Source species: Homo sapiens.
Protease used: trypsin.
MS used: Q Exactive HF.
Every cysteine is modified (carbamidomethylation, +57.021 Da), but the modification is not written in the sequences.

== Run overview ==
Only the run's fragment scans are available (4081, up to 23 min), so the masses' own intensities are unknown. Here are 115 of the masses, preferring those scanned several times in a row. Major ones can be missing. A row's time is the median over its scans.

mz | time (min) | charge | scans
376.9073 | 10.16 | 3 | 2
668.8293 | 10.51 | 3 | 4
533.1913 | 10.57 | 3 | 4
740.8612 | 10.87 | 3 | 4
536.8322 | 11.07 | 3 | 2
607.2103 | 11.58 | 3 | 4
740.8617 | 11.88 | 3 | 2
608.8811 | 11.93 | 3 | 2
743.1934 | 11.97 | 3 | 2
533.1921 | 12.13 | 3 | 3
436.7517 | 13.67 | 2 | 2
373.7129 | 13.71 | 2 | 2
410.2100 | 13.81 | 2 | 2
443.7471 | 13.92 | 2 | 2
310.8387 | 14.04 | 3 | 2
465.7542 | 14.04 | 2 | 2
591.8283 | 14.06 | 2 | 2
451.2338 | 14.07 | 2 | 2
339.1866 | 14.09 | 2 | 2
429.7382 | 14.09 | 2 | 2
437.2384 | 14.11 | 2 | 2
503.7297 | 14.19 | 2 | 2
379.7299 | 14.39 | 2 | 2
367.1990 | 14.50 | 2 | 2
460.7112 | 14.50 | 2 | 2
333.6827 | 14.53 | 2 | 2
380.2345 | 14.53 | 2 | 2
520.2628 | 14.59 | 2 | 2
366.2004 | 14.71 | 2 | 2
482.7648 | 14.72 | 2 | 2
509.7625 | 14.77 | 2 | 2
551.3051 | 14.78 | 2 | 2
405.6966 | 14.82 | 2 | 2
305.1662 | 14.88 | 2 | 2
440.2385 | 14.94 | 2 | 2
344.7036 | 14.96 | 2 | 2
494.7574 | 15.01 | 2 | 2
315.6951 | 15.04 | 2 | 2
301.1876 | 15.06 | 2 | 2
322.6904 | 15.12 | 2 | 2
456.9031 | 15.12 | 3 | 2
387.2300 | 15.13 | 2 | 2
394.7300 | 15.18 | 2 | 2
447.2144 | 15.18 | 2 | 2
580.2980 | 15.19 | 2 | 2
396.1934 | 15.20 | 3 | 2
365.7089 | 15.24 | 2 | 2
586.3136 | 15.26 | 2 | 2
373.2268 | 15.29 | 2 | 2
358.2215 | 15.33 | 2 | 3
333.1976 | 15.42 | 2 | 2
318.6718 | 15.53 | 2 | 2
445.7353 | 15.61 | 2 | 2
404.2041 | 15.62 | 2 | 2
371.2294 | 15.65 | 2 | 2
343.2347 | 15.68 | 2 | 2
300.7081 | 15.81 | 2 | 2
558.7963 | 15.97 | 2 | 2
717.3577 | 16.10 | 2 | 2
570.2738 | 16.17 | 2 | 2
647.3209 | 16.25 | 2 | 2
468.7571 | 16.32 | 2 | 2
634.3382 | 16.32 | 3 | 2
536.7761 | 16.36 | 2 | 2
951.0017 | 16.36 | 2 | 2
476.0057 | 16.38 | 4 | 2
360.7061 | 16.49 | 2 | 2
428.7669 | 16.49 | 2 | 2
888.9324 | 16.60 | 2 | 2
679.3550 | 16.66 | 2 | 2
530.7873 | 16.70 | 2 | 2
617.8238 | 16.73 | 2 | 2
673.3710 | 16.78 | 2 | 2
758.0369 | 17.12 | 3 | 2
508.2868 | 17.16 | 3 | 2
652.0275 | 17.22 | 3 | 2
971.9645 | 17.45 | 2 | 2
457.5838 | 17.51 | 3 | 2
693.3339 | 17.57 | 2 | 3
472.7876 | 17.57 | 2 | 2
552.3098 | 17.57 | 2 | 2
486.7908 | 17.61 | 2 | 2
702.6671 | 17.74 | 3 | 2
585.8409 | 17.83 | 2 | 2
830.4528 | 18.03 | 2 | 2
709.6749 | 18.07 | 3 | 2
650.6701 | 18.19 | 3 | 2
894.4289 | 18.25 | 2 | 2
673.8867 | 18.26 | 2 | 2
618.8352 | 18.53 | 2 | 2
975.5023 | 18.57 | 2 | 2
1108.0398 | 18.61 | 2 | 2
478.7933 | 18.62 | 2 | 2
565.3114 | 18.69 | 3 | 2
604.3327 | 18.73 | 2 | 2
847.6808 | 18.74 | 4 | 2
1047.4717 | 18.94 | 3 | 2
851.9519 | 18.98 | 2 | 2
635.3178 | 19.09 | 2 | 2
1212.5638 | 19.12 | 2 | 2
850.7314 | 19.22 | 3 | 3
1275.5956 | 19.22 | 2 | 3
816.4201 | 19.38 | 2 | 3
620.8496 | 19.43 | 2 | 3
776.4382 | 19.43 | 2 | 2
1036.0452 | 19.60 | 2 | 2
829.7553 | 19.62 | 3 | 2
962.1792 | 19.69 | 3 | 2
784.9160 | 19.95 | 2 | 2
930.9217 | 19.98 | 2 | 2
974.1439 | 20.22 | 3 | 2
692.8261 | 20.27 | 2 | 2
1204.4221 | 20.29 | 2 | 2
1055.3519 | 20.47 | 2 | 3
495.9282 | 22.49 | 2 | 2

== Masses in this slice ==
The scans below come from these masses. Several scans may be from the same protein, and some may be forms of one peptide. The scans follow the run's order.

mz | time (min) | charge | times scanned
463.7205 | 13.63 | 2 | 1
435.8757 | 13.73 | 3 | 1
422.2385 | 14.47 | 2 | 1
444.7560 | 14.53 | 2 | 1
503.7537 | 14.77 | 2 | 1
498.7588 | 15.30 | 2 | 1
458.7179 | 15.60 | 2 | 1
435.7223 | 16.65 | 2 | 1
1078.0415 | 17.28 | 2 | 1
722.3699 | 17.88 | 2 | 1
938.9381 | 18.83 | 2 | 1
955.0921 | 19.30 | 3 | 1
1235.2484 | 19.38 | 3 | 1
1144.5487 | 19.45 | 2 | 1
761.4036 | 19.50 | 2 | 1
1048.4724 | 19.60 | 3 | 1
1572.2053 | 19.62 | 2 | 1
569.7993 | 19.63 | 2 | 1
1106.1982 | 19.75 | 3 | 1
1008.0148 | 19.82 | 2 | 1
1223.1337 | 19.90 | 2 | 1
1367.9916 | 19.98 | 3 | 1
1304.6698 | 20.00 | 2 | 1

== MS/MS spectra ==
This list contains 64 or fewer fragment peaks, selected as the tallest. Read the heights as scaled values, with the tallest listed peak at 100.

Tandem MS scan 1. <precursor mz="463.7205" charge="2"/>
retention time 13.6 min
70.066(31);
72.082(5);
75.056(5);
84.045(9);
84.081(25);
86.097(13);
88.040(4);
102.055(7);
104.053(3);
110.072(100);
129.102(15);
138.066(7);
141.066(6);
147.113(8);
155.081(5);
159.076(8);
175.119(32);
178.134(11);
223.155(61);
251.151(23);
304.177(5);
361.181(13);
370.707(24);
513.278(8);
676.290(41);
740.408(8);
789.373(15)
Candidate: HIAEDADR
Estimated confidence: medium, 75%
Close rivals: anything else (very low, 25%)
Annotation: 84.045 Imm-E-H2O | 86.097 Imm-L/I | 88.040 Imm-D | 102.055 Imm-E | 110.072 Imm-H | 175.119 y1 | 223.155 a2 | 251.151 b2 | 304.177 b3-H2O | 361.181 y3 | 676.290 y6 | 789.373 y7

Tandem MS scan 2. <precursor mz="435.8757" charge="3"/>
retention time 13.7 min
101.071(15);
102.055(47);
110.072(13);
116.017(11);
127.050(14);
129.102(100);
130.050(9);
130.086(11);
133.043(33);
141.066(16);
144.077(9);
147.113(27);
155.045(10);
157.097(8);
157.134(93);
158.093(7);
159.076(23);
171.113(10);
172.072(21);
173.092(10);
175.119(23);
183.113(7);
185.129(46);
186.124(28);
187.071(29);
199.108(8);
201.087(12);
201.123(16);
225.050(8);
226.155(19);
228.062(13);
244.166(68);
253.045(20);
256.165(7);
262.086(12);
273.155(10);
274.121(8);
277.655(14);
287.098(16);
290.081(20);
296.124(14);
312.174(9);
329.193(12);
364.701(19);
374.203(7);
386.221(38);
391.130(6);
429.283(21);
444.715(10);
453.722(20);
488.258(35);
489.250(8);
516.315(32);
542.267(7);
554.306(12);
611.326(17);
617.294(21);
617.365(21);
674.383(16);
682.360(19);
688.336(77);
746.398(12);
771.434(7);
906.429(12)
Candidate: NGDICETSGKPK
Estimated confidence: high, 99%
Annotation: 102.055 Imm-E | 129.102 y1-H2O | 130.086 y1-NH3 | 133.043 Imm-C(cam) | 144.077 a2 | 147.113 y1 | 155.045 b2-NH3 | 172.072 b2 | 226.155 y2-H2O | 244.166 y2 | 273.155 internal-SGK | 287.098 b3 | 364.701 y7-H2O 2+ | 374.203 internal-TSGK | 391.130 internal-CET | 429.283 y4 | 444.715 y8-H2O 2+ | 453.722 y8 2+ | 516.315 y5 | 617.365 y6 | 746.398 y7 | 906.429 y8

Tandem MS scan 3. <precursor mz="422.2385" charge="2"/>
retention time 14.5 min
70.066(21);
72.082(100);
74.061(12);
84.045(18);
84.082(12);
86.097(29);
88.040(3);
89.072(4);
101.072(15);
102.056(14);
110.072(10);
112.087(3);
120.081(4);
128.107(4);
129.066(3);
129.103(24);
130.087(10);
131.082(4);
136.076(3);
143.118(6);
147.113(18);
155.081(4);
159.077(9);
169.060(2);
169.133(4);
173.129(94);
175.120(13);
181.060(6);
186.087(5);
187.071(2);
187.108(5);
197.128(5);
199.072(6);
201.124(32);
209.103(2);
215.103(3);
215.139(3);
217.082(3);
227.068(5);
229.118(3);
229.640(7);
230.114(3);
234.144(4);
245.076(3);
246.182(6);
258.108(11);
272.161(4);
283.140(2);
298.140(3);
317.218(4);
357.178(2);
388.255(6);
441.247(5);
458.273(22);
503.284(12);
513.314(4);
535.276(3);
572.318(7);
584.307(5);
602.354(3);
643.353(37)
Candidate: TVANPVSR
Estimated confidence: fairly high, 90%
Annotation: 70.066 Imm-P | 72.082 Imm-V | 74.061 a1 | 112.087 Imm-R-NH3 | 169.133 internal-PV-CO | 173.129 a2 | 175.120 y1 | 186.087 internal-AN | 187.108 internal-VS | 197.128 internal-PV | 201.124 b2 | 229.640 y4 2+ | 272.161 b3 | 283.140 internal-ANP | 441.247 y4-NH3 | 458.273 y4 | 572.318 y5 | 643.353 y6

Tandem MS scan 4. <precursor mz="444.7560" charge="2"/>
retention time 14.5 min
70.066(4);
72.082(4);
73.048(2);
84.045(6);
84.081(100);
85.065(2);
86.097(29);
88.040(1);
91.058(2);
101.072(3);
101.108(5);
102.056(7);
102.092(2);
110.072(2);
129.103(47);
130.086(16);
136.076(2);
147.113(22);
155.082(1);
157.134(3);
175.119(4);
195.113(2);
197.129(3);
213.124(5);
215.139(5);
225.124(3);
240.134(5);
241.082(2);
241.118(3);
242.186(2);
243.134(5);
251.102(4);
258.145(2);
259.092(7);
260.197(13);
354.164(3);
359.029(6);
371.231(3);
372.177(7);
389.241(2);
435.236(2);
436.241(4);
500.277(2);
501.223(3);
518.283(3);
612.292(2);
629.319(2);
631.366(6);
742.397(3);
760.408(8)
Candidate: KEIEELK
Estimated confidence: high, 98%
Annotation: 84.045 Imm-E-H2O | 84.081 Imm-K-NH3 | 86.097 Imm-L/I | 101.108 a1 | 102.056 Imm-E | 129.103 y1-H2O | 130.086 y1-NH3 | 147.113 y1 | 240.134 b2-H2O | 241.118 b2-NH3 | 242.186 y2-H2O | 258.145 b2 | 260.197 y2 | 354.164 internal-EIE-H2O | 371.231 b3 | 372.177 internal-EIE | 389.241 y3 | 436.241 prec-NH3 2+ | 500.277 b4 | 501.223 internal-EIEE | 518.283 y4 | 612.292 b5-NH3 | 629.319 b5 | 631.366 y5 | 742.397 b6 | 760.408 y6

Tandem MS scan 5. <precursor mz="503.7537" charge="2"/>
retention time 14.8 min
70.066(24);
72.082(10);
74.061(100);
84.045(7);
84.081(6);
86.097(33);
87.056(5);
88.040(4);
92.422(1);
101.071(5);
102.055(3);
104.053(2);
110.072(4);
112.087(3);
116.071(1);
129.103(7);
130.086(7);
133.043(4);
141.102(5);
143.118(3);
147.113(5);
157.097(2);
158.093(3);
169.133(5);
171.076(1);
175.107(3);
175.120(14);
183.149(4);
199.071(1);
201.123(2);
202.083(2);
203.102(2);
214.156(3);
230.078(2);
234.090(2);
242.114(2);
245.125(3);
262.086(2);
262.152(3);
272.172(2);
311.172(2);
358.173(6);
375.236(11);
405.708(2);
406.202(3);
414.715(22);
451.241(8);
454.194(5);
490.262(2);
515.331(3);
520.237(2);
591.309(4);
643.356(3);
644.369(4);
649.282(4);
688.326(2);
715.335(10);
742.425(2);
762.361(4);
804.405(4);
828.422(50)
Candidate: TTCEQIVR
Estimated confidence: low, 50%
Close rivals: anything else (low, 50%)
Annotation: 72.082 Imm-V | 74.061 a1 | 84.045 Imm-E-H2O | 86.097 Imm-L/I | 101.071 Imm-Q | 102.055 Imm-E | 112.087 Imm-R-NH3 | 133.043 Imm-C(cam) | 158.093 y1-NH3 | 175.107 a2 | 175.120 y1 | 203.102 b2 | 515.331 y4 | 644.369 y5 | 804.405 y6

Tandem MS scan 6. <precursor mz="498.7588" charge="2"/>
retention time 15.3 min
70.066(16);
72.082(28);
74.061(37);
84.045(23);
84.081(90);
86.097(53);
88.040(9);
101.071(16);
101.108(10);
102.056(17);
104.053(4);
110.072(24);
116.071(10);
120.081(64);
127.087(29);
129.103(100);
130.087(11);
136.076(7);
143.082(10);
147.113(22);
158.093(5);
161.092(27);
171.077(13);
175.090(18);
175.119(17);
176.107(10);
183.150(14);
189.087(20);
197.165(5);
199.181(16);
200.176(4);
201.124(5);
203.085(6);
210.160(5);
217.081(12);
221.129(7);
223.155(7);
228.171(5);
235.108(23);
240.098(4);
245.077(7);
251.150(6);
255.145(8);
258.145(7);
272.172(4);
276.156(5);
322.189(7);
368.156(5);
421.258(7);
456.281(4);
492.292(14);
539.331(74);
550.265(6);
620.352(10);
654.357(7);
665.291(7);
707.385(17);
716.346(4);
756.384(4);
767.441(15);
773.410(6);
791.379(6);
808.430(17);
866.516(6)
Candidate: TSTSQAVFR
Estimated confidence: high, 99%
Annotation: 72.082 Imm-V | 74.061 a1 | 84.045 Imm-Q-NH3 | 101.071 Imm-Q | 120.081 Imm-F | 158.093 y1-NH3 | 161.092 a2 | 171.077 b2-H2O | 175.119 y1 | 189.087 b2 | 322.189 y2 | 421.258 y3 | 492.292 y4 | 620.352 y5 | 707.385 y6 | 808.430 y7
Another precursor seems to contribute: KVIDPVAPR (2+), giving 228.171 b2 | 272.172 y2 | 456.281 b4 | 539.331 y5 | 654.357 y6 | 767.441 y7 | 866.516 y8

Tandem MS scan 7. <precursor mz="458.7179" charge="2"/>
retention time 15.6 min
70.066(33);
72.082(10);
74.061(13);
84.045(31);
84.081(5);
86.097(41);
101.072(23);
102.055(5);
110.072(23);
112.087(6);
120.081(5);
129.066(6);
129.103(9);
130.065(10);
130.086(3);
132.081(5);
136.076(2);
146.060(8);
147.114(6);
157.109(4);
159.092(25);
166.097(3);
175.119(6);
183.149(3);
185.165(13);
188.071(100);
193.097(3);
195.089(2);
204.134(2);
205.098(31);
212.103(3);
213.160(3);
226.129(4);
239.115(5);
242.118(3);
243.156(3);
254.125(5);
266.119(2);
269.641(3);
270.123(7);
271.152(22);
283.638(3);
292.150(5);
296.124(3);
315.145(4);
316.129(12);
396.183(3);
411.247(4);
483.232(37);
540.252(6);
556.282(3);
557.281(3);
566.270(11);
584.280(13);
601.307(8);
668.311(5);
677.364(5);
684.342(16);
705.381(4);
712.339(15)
Candidate: RNPDTQW
Estimated confidence: fairly high, 90%
Annotation: 70.066 Imm-P | 74.061 Imm-T | 84.045 Imm-Q-NH3 | 101.072 Imm-Q | 112.087 Imm-R-NH3 | 159.092 Imm-W | 205.098 y1 | 242.118 b4 2+ | 243.156 a2 | 254.125 b2-NH3 | 271.152 b2 | 283.638 b5-H2O 2+ | 315.145 y2-H2O | 316.129 y2-NH3 | 483.232 b4 | 556.282 a5 | 566.270 b5-H2O | 584.280 b5 | 684.342 a6 | 712.339 b6

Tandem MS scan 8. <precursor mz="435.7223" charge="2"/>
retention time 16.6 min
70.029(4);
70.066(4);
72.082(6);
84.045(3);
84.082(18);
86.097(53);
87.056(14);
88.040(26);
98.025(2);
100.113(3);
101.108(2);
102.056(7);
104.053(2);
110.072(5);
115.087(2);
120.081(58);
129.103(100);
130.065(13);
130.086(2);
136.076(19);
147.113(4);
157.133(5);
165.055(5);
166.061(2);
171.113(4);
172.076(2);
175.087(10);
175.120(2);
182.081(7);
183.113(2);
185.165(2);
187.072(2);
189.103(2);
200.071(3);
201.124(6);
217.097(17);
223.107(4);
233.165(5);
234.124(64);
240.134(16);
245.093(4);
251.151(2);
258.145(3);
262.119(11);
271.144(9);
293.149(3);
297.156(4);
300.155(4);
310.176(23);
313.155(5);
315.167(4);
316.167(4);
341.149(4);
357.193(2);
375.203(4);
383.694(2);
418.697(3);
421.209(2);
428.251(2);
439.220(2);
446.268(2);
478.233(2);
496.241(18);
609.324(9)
Candidate: NFLGEKY
Estimated confidence: high, 98%
Annotation: 84.045 Imm-E-H2O | 84.082 Imm-K-NH3 | 86.097 Imm-L/I | 87.056 a1 | 101.108 Imm-K | 102.056 Imm-E | 120.081 Imm-F | 136.076 Imm-Y | 171.113 internal-LG | 182.081 y1 | 187.072 internal-GE | 234.124 a2 | 240.134 internal-EK-H2O | 245.093 b2-NH3 | 258.145 internal-EK | 262.119 b2 | 293.149 y2-NH3 | 297.156 internal-GEK-H2O | 300.155 internal-LGE | 310.176 y2 | 315.167 internal-GEK | 357.193 b3-H2O | 375.203 b3 | 421.209 y3-H2O | 428.251 internal-LGEK | 439.220 y3 | 478.233 y4-H2O | 496.241 y4 | 609.324 y5

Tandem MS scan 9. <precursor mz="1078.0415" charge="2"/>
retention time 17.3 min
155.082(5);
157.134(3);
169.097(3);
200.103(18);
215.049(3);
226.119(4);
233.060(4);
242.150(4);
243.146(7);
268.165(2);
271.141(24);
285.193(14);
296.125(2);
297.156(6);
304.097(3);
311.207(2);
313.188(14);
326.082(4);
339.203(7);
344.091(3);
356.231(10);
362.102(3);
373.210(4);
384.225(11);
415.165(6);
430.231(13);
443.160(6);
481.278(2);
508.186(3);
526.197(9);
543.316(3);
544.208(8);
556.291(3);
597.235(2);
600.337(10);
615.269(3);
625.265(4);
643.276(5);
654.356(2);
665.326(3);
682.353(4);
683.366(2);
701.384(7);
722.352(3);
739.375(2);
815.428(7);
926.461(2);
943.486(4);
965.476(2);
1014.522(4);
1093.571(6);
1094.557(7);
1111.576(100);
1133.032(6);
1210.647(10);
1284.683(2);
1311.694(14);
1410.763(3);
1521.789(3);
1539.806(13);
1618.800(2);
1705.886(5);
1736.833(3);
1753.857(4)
Candidate: unknown

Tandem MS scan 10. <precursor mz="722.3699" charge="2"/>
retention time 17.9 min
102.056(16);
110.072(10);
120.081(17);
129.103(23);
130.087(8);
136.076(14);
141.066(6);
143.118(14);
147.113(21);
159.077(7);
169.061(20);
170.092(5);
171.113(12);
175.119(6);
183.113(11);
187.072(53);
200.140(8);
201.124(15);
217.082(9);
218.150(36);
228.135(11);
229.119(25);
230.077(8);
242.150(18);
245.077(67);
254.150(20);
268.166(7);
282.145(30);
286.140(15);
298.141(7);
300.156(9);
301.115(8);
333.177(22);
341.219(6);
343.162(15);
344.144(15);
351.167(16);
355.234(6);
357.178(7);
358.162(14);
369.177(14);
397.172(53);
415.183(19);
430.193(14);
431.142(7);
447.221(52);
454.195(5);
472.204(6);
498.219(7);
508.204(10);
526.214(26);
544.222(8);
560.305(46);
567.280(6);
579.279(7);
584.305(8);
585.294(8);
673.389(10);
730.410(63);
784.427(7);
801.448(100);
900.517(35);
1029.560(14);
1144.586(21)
Candidate: EGLDEVAGIINDAK
Estimated confidence: high, 99%
Annotation: 102.056 a1 | 129.103 y1-H2O | 130.087 y1-NH3 | 143.118 internal-GL-CO | 147.113 y1 | 159.077 a2 | 169.061 b2-H2O | 171.113 internal-GL | 187.072 b2 | 200.140 y2-H2O | 201.124 y2-NH3 | 217.082 internal-DE-CO | 218.150 y2 | 228.135 internal-IN | 229.119 internal-LD | 230.077 internal-ND | 242.150 internal-AGI | 245.077 internal-DE | 282.145 b3-H2O | 286.140 internal-GLD | 300.156 b3 | 301.115 internal-NDA | 333.177 y3 | 341.219 internal-IIN | 343.162 internal-IND | 344.144 internal-DEV | 355.234 internal-AGII | 357.178 internal-EVAG | 358.162 internal-LDE | 397.172 b4-H2O | 415.183 b4 | 430.193 y4-NH3 | 447.221 y4 | 526.214 b5-H2O | 544.222 b5 | 560.305 y5 | 673.389 y6 | 730.410 y7 | 784.427 y8-NH3 | 801.448 y8 | 900.517 y9 | 1029.560 y10 | 1144.586 y11

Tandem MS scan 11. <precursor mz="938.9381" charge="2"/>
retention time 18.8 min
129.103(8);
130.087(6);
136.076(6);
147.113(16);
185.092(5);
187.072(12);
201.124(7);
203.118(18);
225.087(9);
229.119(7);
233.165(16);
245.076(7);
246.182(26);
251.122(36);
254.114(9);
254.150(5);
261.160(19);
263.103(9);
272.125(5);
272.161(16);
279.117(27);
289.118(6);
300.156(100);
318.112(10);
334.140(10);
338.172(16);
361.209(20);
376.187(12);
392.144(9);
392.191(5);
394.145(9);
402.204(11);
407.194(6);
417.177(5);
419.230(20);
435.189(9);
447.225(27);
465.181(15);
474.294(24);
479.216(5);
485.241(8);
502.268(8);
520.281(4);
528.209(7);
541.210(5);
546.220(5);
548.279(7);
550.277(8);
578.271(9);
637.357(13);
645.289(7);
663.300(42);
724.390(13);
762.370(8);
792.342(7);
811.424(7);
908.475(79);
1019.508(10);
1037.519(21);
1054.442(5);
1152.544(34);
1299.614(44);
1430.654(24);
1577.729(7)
Candidate: ADIFMFDEPSSYLDVK
Estimated confidence: high, 99%
Annotation: 129.103 y1-H2O | 130.087 y1-NH3 | 136.076 Imm-Y | 147.113 y1 | 185.092 internal-PS | 187.072 b2 | 201.124 internal-DI-CO | 229.119 internal-DI | 233.165 internal-IF-CO | 245.076 internal-DE | 246.182 y2 | 251.122 internal-FM-CO | 254.114 internal-PSS-H2O | 261.160 internal-IF | 263.103 internal-FD | 272.125 internal-PSS | 272.161 a3 | 279.117 internal-FM | 300.156 b3 | 361.209 y3 | 376.187 internal-DIF | 392.144 internal-FDE | 394.145 internal-MFD | 419.230 a4 | 435.189 internal-PSSY | 447.225 b4 | 474.294 y4 | 479.216 internal-SYLD | 541.210 internal-FMFD | 578.271 b5 | 637.357 y5 | 663.300 internal-PSSYLD | 724.390 y6 | 811.424 y7 | 908.475 y8 | 1019.508 y9-H2O | 1037.519 y9 | 1152.544 y10 | 1299.614 y11 | 1430.654 y12 | 1577.729 y13

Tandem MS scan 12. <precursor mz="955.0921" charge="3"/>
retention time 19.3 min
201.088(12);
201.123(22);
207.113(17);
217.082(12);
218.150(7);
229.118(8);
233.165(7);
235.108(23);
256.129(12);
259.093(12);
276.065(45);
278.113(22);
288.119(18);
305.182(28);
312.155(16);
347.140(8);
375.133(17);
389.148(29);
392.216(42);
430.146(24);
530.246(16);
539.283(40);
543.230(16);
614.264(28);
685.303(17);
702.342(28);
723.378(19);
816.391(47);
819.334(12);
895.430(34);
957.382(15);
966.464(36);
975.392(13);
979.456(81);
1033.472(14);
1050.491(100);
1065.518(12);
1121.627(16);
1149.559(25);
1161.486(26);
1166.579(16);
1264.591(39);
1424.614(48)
Candidate: LSEAESSDSSVSFICDVAYNYFSSAK
Estimated confidence: high, 99%
Annotation: 201.088 internal-EA | 201.123 b2 | 207.113 internal-SF-CO | 217.082 internal-SE | 218.150 y2 | 235.108 internal-SF | 276.065 internal-CD | 278.113 internal-YN | 288.119 internal-SEA | 305.182 y3 | 312.155 b3-H2O | 375.133 internal-CDV | 389.148 internal-ICD | 392.216 y4 | 530.246 b5 | 539.283 y5 | 702.342 y6 | 816.391 y7 | 819.334 b8 | 975.392 b10-H2O | 979.456 y8 | 1033.472 y9-NH3 | 1050.491 y9 | 1149.559 y10 | 1161.486 b12-H2O | 1264.591 y11 | 1424.614 y12

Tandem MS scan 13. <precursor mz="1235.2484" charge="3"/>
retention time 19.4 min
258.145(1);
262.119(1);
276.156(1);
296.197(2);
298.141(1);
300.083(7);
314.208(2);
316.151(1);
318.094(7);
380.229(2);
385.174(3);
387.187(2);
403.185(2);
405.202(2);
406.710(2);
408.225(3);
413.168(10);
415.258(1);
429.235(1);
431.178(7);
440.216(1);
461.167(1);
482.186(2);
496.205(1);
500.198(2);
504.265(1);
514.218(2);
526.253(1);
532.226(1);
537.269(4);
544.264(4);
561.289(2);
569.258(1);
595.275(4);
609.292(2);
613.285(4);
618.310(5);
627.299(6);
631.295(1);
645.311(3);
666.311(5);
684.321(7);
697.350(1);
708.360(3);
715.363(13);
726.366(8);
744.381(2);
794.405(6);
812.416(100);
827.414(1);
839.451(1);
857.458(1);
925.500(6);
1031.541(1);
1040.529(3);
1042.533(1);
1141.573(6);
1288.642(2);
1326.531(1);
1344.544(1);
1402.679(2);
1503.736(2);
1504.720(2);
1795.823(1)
Candidate: DDSIITVLTGNGDYYSSGNDLTNFTDIPPGGVEEK
Estimated confidence: high, 99%
Annotation: 258.145 y2-H2O | 262.119 internal-NF | 276.156 y2 | 296.197 internal-SII-H2O | 298.141 internal-DSI-H2O | 300.083 b3-H2O | 314.208 internal-SII | 316.151 internal-DSI | 318.094 b3 | 387.187 y3-H2O | 403.185 a4 | 405.202 y3 | 406.710 y8 2+ | 408.225 internal-PPGGV | 413.168 b4-H2O | 415.258 internal-SIIT | 429.235 internal-DSII | 431.178 b4 | 440.216 internal-PGGVE | 504.265 y4 | 526.253 b5-H2O | 537.269 internal-PPGGVE | 544.264 b5 | 561.289 y5 | 569.258 internal-PGGVEE | 618.310 y6 | 627.299 b6-H2O | 645.311 b6 | 697.350 y7-H2O | 715.363 y7 | 726.366 b7-H2O | 744.381 b7 | 794.405 y8-H2O | 812.416 y8 | 839.451 b8-H2O | 857.458 b8 | 925.500 y9 | 1040.529 y10 | 1141.573 y11 | 1288.642 y12 | 1402.679 y13 | 1503.736 y14

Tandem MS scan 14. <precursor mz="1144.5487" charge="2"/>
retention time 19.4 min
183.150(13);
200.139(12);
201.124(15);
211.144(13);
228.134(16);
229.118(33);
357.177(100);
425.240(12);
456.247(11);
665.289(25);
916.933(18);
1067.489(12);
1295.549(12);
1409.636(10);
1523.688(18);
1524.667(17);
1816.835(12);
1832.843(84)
Candidate: [Acetyl]-AAATVGRDTLPEHWSYGVCR
Estimated confidence: low, 60%
Close rivals: anything else (low, 40%)
Annotation: 183.150 internal-LP-CO | 201.124 internal-TV | 211.144 internal-LP | 228.134 a3 | 357.177 b4 | 456.247 b5 | 916.933 y15 2+ | 1832.843 y15

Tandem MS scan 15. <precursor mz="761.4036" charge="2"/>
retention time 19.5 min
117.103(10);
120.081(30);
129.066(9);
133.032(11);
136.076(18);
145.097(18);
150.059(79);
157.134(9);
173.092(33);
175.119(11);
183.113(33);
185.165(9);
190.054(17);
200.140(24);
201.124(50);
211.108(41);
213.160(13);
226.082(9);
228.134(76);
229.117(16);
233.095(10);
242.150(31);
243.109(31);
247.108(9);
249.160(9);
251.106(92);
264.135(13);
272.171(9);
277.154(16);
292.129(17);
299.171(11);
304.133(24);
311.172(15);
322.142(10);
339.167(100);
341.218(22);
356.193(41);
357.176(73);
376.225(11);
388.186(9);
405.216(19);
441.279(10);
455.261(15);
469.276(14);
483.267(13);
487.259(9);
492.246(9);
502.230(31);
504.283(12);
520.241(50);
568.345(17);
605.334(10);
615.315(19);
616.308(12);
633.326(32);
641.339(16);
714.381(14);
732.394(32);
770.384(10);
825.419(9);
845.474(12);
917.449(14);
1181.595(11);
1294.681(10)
Candidate: EVQYIVLQNIATM
Estimated confidence: high, 99%
Annotation: 136.076 Imm-Y | 145.097 internal-AT-CO | 150.059 y1 | 173.092 internal-AT | 185.165 internal-IV-CO | 200.140 internal-VQ-CO | 201.124 a2 | 211.108 b2-H2O | 213.160 internal-IV | 228.134 internal-VQ | 229.117 b2 | 233.095 y2-H2O | 242.150 internal-LQ | 243.109 internal-QN | 249.160 internal-YI-CO | 251.106 y2 | 264.135 internal-QY-CO | 277.154 internal-YI | 292.129 internal-QY | 299.171 internal-NIA | 304.133 y3-H2O | 322.142 y3 | 339.167 b3-H2O | 341.218 internal-VLQ | 356.193 internal-LQN | 357.176 b3 | 376.225 internal-YIV | 405.216 internal-QYI | 455.261 internal-VLQN | 469.276 internal-LQNI | 492.246 a4 | 502.230 b4-H2O | 504.283 internal-VQYI | 520.241 b4 | 605.334 a5 | 615.315 b5-H2O | 616.308 b5-NH3 | 633.326 b5 | 714.381 b6-H2O | 732.394 b6 | 845.474 b7

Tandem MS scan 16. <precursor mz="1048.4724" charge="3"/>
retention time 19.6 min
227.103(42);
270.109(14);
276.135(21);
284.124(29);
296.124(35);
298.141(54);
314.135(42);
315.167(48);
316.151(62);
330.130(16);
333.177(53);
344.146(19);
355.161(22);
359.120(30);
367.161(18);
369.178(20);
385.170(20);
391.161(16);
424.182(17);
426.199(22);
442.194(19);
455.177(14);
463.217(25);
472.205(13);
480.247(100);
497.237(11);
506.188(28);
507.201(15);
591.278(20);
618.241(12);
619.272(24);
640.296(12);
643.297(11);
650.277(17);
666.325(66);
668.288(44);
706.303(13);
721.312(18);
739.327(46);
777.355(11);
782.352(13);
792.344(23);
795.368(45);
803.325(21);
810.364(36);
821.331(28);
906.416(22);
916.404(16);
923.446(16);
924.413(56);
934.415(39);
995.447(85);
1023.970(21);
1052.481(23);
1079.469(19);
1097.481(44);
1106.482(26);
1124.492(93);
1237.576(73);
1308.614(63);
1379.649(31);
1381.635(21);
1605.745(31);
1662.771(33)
Candidate: SDLFQDDLYPDTAGPEAALEAEEWFEGK
Estimated confidence: high, 99%
Annotation: 227.103 internal-PE | 276.135 internal-FQ | 284.124 internal-GPE | 296.124 internal-PDT-H2O | 298.141 b3-H2O | 314.135 internal-PDT | 315.167 y3-H2O | 316.151 b3 | 330.130 internal-EAE | 333.177 y3 | 344.146 internal-DDL | 355.161 internal-AGPE | 359.120 internal-QDD | 369.178 internal-PEAA | 385.170 internal-PDTA | 391.161 internal-FQD | 442.194 internal-PDTAG | 463.217 b4 | 472.205 internal-QDDL | 480.247 y4 | 506.188 internal-FQDD | 591.278 b5 | 666.325 y5 | 706.303 b6 | 777.355 y6-H2O | 795.368 y6 | 803.325 b7-H2O | 821.331 b7 | 906.416 a8 | 916.404 b8-H2O | 924.413 y7 | 934.415 b8 | 995.447 y8 | 1023.970 y19 2+ | 1079.469 b9-H2O | 1097.481 b9 | 1106.482 y9-H2O | 1124.492 y9 | 1237.576 y10 | 1308.614 y11 | 1379.649 y12 | 1605.745 y14 | 1662.771 y15

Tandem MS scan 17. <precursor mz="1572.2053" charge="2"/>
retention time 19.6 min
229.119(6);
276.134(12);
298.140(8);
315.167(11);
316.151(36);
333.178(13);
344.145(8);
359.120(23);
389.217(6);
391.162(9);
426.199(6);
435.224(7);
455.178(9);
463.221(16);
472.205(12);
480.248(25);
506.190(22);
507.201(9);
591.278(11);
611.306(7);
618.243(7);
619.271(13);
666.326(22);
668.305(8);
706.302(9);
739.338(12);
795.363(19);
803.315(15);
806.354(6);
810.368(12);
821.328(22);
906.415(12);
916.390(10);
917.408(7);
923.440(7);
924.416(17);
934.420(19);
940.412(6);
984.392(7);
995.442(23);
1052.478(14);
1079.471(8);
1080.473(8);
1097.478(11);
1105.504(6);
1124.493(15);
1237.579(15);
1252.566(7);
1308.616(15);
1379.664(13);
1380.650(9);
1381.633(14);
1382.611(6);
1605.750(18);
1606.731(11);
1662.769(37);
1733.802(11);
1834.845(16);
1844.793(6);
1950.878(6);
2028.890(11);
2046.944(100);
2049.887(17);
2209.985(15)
Same neutral mass as scan 16, in a different charge state and at about the same time. Shared peaks include that scan's y7, y8, y9, y10, y11, y12, y14 and y15.
Candidate: SDLFQDDLYPDTAGPEAALEAEEWFEGK
Estimated confidence: high, 99%
Annotation: 229.119 internal-DL | 276.134 internal-FQ | 298.140 b3-H2O | 315.167 y3-H2O | 316.151 b3 | 333.178 y3 | 344.145 internal-DDL | 359.120 internal-QDD | 389.217 internal-LFQ | 391.162 internal-FQD | 435.224 a4 | 463.221 b4 | 472.205 internal-QDDL | 480.248 y4 | 506.190 internal-FQDD | 591.278 b5 | 611.306 internal-PEAALE | 666.326 y5 | 706.302 b6 | 795.363 y6 | 803.315 b7-H2O | 821.328 b7 | 906.415 y7-H2O | 924.416 y7 | 934.420 b8 | 995.442 y8 | 1079.471 b9-H2O | 1080.473 b9-H2O isotope | 1097.478 b9 | 1105.504 y20 2+ | 1124.493 y9 | 1237.579 y10 | 1308.616 y11 | 1379.664 y12 | 1605.750 y14 | 1662.769 y15 | 1733.802 y16 | 1834.845 y17 | 2046.944 y19 | 2209.985 y20

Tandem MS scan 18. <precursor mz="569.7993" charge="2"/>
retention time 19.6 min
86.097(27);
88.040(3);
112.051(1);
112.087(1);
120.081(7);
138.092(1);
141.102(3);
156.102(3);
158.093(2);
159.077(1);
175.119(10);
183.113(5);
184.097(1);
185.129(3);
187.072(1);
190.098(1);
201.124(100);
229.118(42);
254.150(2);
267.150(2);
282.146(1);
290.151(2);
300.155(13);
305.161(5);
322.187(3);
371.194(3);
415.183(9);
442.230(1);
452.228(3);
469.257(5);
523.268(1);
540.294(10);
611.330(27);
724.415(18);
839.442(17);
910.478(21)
Candidate: DLADIAAFFR
Estimated confidence: high, 99%
Annotation: 86.097 Imm-L/I | 88.040 a1 | 112.087 Imm-R-NH3 | 120.081 Imm-F | 158.093 y1-NH3 | 159.077 internal-AD-CO | 175.119 y1 | 185.129 internal-LA | 187.072 internal-AD | 201.124 a2 | 229.118 b2 | 282.146 b3-H2O | 290.151 internal-AAF | 300.155 b3 | 305.161 y2-NH3 | 322.187 y2 | 371.194 internal-ADIA | 415.183 b4 | 452.228 y3-NH3 | 469.257 y3 | 523.268 y4-NH3 | 540.294 y4 | 611.330 y5 | 724.415 y6 | 839.442 y7 | 910.478 y8

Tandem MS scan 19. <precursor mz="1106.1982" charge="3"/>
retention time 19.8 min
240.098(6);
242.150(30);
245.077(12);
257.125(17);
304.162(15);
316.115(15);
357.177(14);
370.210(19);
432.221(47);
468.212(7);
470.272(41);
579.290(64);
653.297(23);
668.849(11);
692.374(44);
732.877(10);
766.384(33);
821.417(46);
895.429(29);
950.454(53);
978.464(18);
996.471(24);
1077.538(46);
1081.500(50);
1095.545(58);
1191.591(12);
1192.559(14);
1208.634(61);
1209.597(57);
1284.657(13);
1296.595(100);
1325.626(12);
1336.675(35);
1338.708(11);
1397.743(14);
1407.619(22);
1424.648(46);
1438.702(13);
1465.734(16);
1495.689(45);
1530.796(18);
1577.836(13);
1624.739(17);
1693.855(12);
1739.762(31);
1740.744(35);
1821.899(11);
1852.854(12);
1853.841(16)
Candidate: NSSINHIETVLQQLDEAQSQMEELFQER
Estimated confidence: high, 99%
Annotation: 242.150 internal-LQ | 245.077 internal-DE | 257.125 internal-QQ | 304.162 y2 | 316.115 internal-DEA | 357.177 internal-QLD | 370.210 internal-LQQ | 432.221 y3 | 579.290 y4 | 653.297 b6 | 668.849 b12 2+ | 692.374 y5 | 732.877 b13 2+ | 766.384 b7 | 821.417 y6 | 895.429 b8 | 950.454 y7 | 978.464 b9-H2O | 996.471 b9 | 1077.538 b10-H2O | 1081.500 y8 | 1095.545 b10 | 1191.591 b11-NH3 | 1208.634 b11 | 1296.595 y10 | 1336.675 b12 | 1407.619 y11-NH3 | 1424.648 y11 | 1495.689 y12 | 1577.836 b14 | 1624.739 y13 | 1739.762 y14 | 1821.899 b16 | 1852.854 y15 | 1853.841 y15 isotope

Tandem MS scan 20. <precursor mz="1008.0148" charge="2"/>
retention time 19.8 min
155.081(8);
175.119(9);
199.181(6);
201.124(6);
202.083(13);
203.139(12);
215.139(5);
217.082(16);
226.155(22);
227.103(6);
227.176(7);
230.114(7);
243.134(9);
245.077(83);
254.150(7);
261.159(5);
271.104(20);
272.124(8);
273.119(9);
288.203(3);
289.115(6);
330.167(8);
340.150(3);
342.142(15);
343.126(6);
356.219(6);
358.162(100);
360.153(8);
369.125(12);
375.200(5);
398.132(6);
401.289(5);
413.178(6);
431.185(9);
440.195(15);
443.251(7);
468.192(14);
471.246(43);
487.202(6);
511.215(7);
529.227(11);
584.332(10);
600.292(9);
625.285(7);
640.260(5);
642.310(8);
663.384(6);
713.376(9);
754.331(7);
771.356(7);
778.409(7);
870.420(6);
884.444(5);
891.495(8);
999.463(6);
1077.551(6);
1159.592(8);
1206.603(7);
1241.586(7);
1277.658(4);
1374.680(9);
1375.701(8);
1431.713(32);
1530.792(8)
Candidate: DELILEGNDIELVSNSAAL
Estimated confidence: high, 99%
Annotation: 199.181 internal-LI-CO | 202.083 internal-SN | 203.139 y2 | 215.139 internal-EL-CO | 217.082 a2 | 227.176 internal-LI | 230.114 internal-SAA | 243.134 internal-EL | 245.077 b2 | 271.104 internal-SNS-H2O | 273.119 internal-NSA | 289.115 internal-SNS | 330.167 a3 | 340.150 b3-H2O | 356.219 internal-ELI | 358.162 b3 | 360.153 internal-SNSA | 443.251 a4 | 471.246 b4 | 584.332 b5 | 713.376 b6 | 884.444 b8 | 999.463 b9 | 1241.586 b11 | 1431.713 y14

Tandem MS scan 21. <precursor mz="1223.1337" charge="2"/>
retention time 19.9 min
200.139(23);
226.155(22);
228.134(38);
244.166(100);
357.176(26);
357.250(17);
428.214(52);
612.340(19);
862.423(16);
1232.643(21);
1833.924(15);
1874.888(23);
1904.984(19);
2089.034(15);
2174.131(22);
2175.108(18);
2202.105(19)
Candidate: NLEALALDLMEPEQAVDLTLPK with a sodium ion in place of a proton (+21.982 Da); the site is not settled
Estimated confidence: low, 40%
Close rivals: anything else (low, 60%)
Annotation: 200.139 a2 | 226.155 y2-H2O | 228.134 b2 | 244.166 y2 | 357.176 b3 | 357.250 y3 | 428.214 b4 | 612.340 b6 | 862.423 b8 | 1833.924 y16 | 1874.888 b17 | 1904.984 y17 | 2089.034 b19 | 2202.105 b20

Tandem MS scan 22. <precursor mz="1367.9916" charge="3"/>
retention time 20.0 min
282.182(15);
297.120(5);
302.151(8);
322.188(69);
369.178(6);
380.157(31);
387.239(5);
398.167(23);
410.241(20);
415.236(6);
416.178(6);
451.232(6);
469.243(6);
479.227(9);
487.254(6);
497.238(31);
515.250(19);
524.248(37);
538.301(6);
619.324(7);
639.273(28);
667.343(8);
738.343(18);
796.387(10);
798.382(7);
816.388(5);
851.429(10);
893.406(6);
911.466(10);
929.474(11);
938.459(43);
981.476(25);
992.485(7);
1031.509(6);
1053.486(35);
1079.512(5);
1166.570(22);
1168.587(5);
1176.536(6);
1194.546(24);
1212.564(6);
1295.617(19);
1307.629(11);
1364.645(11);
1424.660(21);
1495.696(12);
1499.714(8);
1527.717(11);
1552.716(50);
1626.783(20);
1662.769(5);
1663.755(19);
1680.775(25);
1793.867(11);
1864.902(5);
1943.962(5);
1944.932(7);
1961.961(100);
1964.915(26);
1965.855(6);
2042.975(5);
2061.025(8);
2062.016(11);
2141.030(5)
Candidate: EQGTVPGFIGFGTSQSDLGYVPAIQGAEEIDSLVDSDFR
Estimated confidence: high, 99%
Annotation: 282.182 internal-PAI | 297.120 b3-H2O | 302.151 internal-PGF | 322.188 y2 | 398.167 b4-H2O | 410.241 internal-PAIQ | 415.236 internal-PGFI | 416.178 b4 | 487.254 a5 | 497.238 b5-H2O | 515.250 b5 | 524.248 y4 | 538.301 internal-PAIQGA | 619.324 internal-PGFIGF | 639.273 y5 | 738.343 y6 | 798.382 b8-H2O | 816.388 b8 | 851.429 y7 | 911.466 b9-H2O | 929.474 b9 | 938.459 y8 | 981.476 y18 2+ | 1053.486 y9 | 1166.570 y10 | 1295.617 y11 | 1424.660 y12 | 1495.696 y13 | 1552.716 y14 | 1662.769 y15-H2O | 1663.755 y15-NH3 | 1680.775 y15 | 1793.867 y16 | 1864.902 y17 | 1944.932 y18-NH3 | 1961.961 y18 | 2061.025 y19 | 2062.016 y19 isotope | 2141.030 b21

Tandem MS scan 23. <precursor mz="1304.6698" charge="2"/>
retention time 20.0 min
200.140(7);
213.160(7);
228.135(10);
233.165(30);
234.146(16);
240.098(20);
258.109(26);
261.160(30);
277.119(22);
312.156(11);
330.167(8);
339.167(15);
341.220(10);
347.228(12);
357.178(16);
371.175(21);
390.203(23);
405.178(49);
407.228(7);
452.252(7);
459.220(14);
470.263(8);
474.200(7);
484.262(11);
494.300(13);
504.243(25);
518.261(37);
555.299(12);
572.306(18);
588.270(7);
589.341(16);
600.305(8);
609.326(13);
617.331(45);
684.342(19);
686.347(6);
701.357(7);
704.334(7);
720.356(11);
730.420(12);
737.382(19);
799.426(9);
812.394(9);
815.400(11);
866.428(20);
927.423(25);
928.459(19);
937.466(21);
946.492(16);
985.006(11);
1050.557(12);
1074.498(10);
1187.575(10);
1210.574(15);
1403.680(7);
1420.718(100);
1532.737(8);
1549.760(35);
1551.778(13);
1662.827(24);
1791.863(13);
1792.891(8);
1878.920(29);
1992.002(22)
Candidate: IFEQVLSELEPLCLAEQDFISK
Estimated confidence: high, 99%
Annotation: 200.140 internal-QV-CO | 213.160 internal-VL | 228.135 internal-QV | 233.165 a2 | 234.146 y2 | 240.098 internal-EQ-H2O | 258.109 internal-EQ | 261.160 b2 | 277.119 internal-FE | 312.156 internal-LSE-H2O | 330.167 internal-LSE | 339.167 internal-EQV-H2O | 341.220 internal-QVL | 347.228 y3 | 357.178 internal-EQV | 371.175 internal-PLC | 390.203 b3 | 405.178 internal-FEQ | 470.263 internal-EQVL | 474.200 internal-CLAE | 484.262 internal-PLCL | 494.300 y4 | 504.243 internal-FEQV | 518.261 b4 | 555.299 internal-PLCLA | 600.305 b5-NH3 | 609.326 y5 | 617.331 b5 | 684.342 internal-PLCLAE | 720.356 y6-NH3 | 730.420 b6 | 737.382 y6 | 866.428 y7 | 937.466 y8 | 946.492 b8 | 1050.557 y9 | 1210.574 y10 | 1403.680 y12-NH3 | 1420.718 y12 | 1532.737 y13-NH3 | 1549.760 y13 | 1878.920 y16 | 1992.002 y17

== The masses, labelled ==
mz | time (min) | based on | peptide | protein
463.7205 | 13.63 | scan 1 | HIAEDADR (uncertain) | TPM1, if the peptide is right
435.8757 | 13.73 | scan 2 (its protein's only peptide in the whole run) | NGDICETSGKPK | SMN1 (rests on one peptide)
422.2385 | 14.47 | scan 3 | TVANPVSR | MVP
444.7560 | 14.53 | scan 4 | KEIEELK | AIMP1 (or a close relative)
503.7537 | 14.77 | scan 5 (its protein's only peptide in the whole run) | TTCEQIVR (uncertain) | CNOT1, if the peptide is right (rests on one peptide)
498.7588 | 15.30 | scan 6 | TSTSQAVFR | DARS1
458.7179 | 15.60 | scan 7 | RNPDTQW | RPL15
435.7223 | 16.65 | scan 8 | NFLGEKY | RPL9
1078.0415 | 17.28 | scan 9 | unlabelled | -
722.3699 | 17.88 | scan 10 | EGLDEVAGIINDAK | CKAP5
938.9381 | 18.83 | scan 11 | ADIFMFDEPSSYLDVK | ABCE1
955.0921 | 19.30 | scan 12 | LSEAESSDSSVSFICDVAYNYFSSAK | LTN1
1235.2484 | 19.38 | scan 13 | DDSIITVLTGNGDYYSSGNDLTNFTDIPPGGVEEK | ECI2
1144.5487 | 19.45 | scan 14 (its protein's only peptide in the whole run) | [Acetyl]-AAATVGRDTLPEHWSYGVCR (uncertain) | PLEKHA7, if the peptide is right (rests on one peptide)
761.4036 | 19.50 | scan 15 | EVQYIVLQNIATM | AP3B1
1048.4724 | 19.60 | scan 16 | SDLFQDDLYPDTAGPEAALEAEEWFEGK | CORO1C
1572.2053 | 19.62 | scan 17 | SDLFQDDLYPDTAGPEAALEAEEWFEGK | CORO1C
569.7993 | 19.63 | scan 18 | DLADIAAFFR | TRIO
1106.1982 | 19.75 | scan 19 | NSSINHIETVLQQLDEAQSQMEELFQER | TRIO
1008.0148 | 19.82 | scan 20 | DELILEGNDIELVSNSAAL | RPL9
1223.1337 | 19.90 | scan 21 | NLEALALDLMEPEQAVDLTLPK plus a sodium ion in place of a proton (+21.982 Da), site not determined (only a guess) | XRCC6, if the peptide is right
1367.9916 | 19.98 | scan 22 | EQGTVPGFIGFGTSQSDLGYVPAIQGAEEIDSLVDSDFR | LTN1
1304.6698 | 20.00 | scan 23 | IFEQVLSELEPLCLAEQDFISK | EXOC1

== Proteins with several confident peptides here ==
- Scans 8 and 20: 2 peptides of Large ribosomal subunit protein uL6 (RPL9, P32969). These scans cover residues 116-122 and 142-160 of its 192 residues.
- Scans 12 and 22: 2 peptides of E3 ubiquitin-protein ligase listerin (LTN1, O94822). These scans cover residues 28-66 and 810-835 of its 1766 residues.
- Scans 18 and 19: 2 peptides of Triple functional domain protein (TRIO, O75962). These scans cover residues 42-51 and 751-778 of its 3097 residues.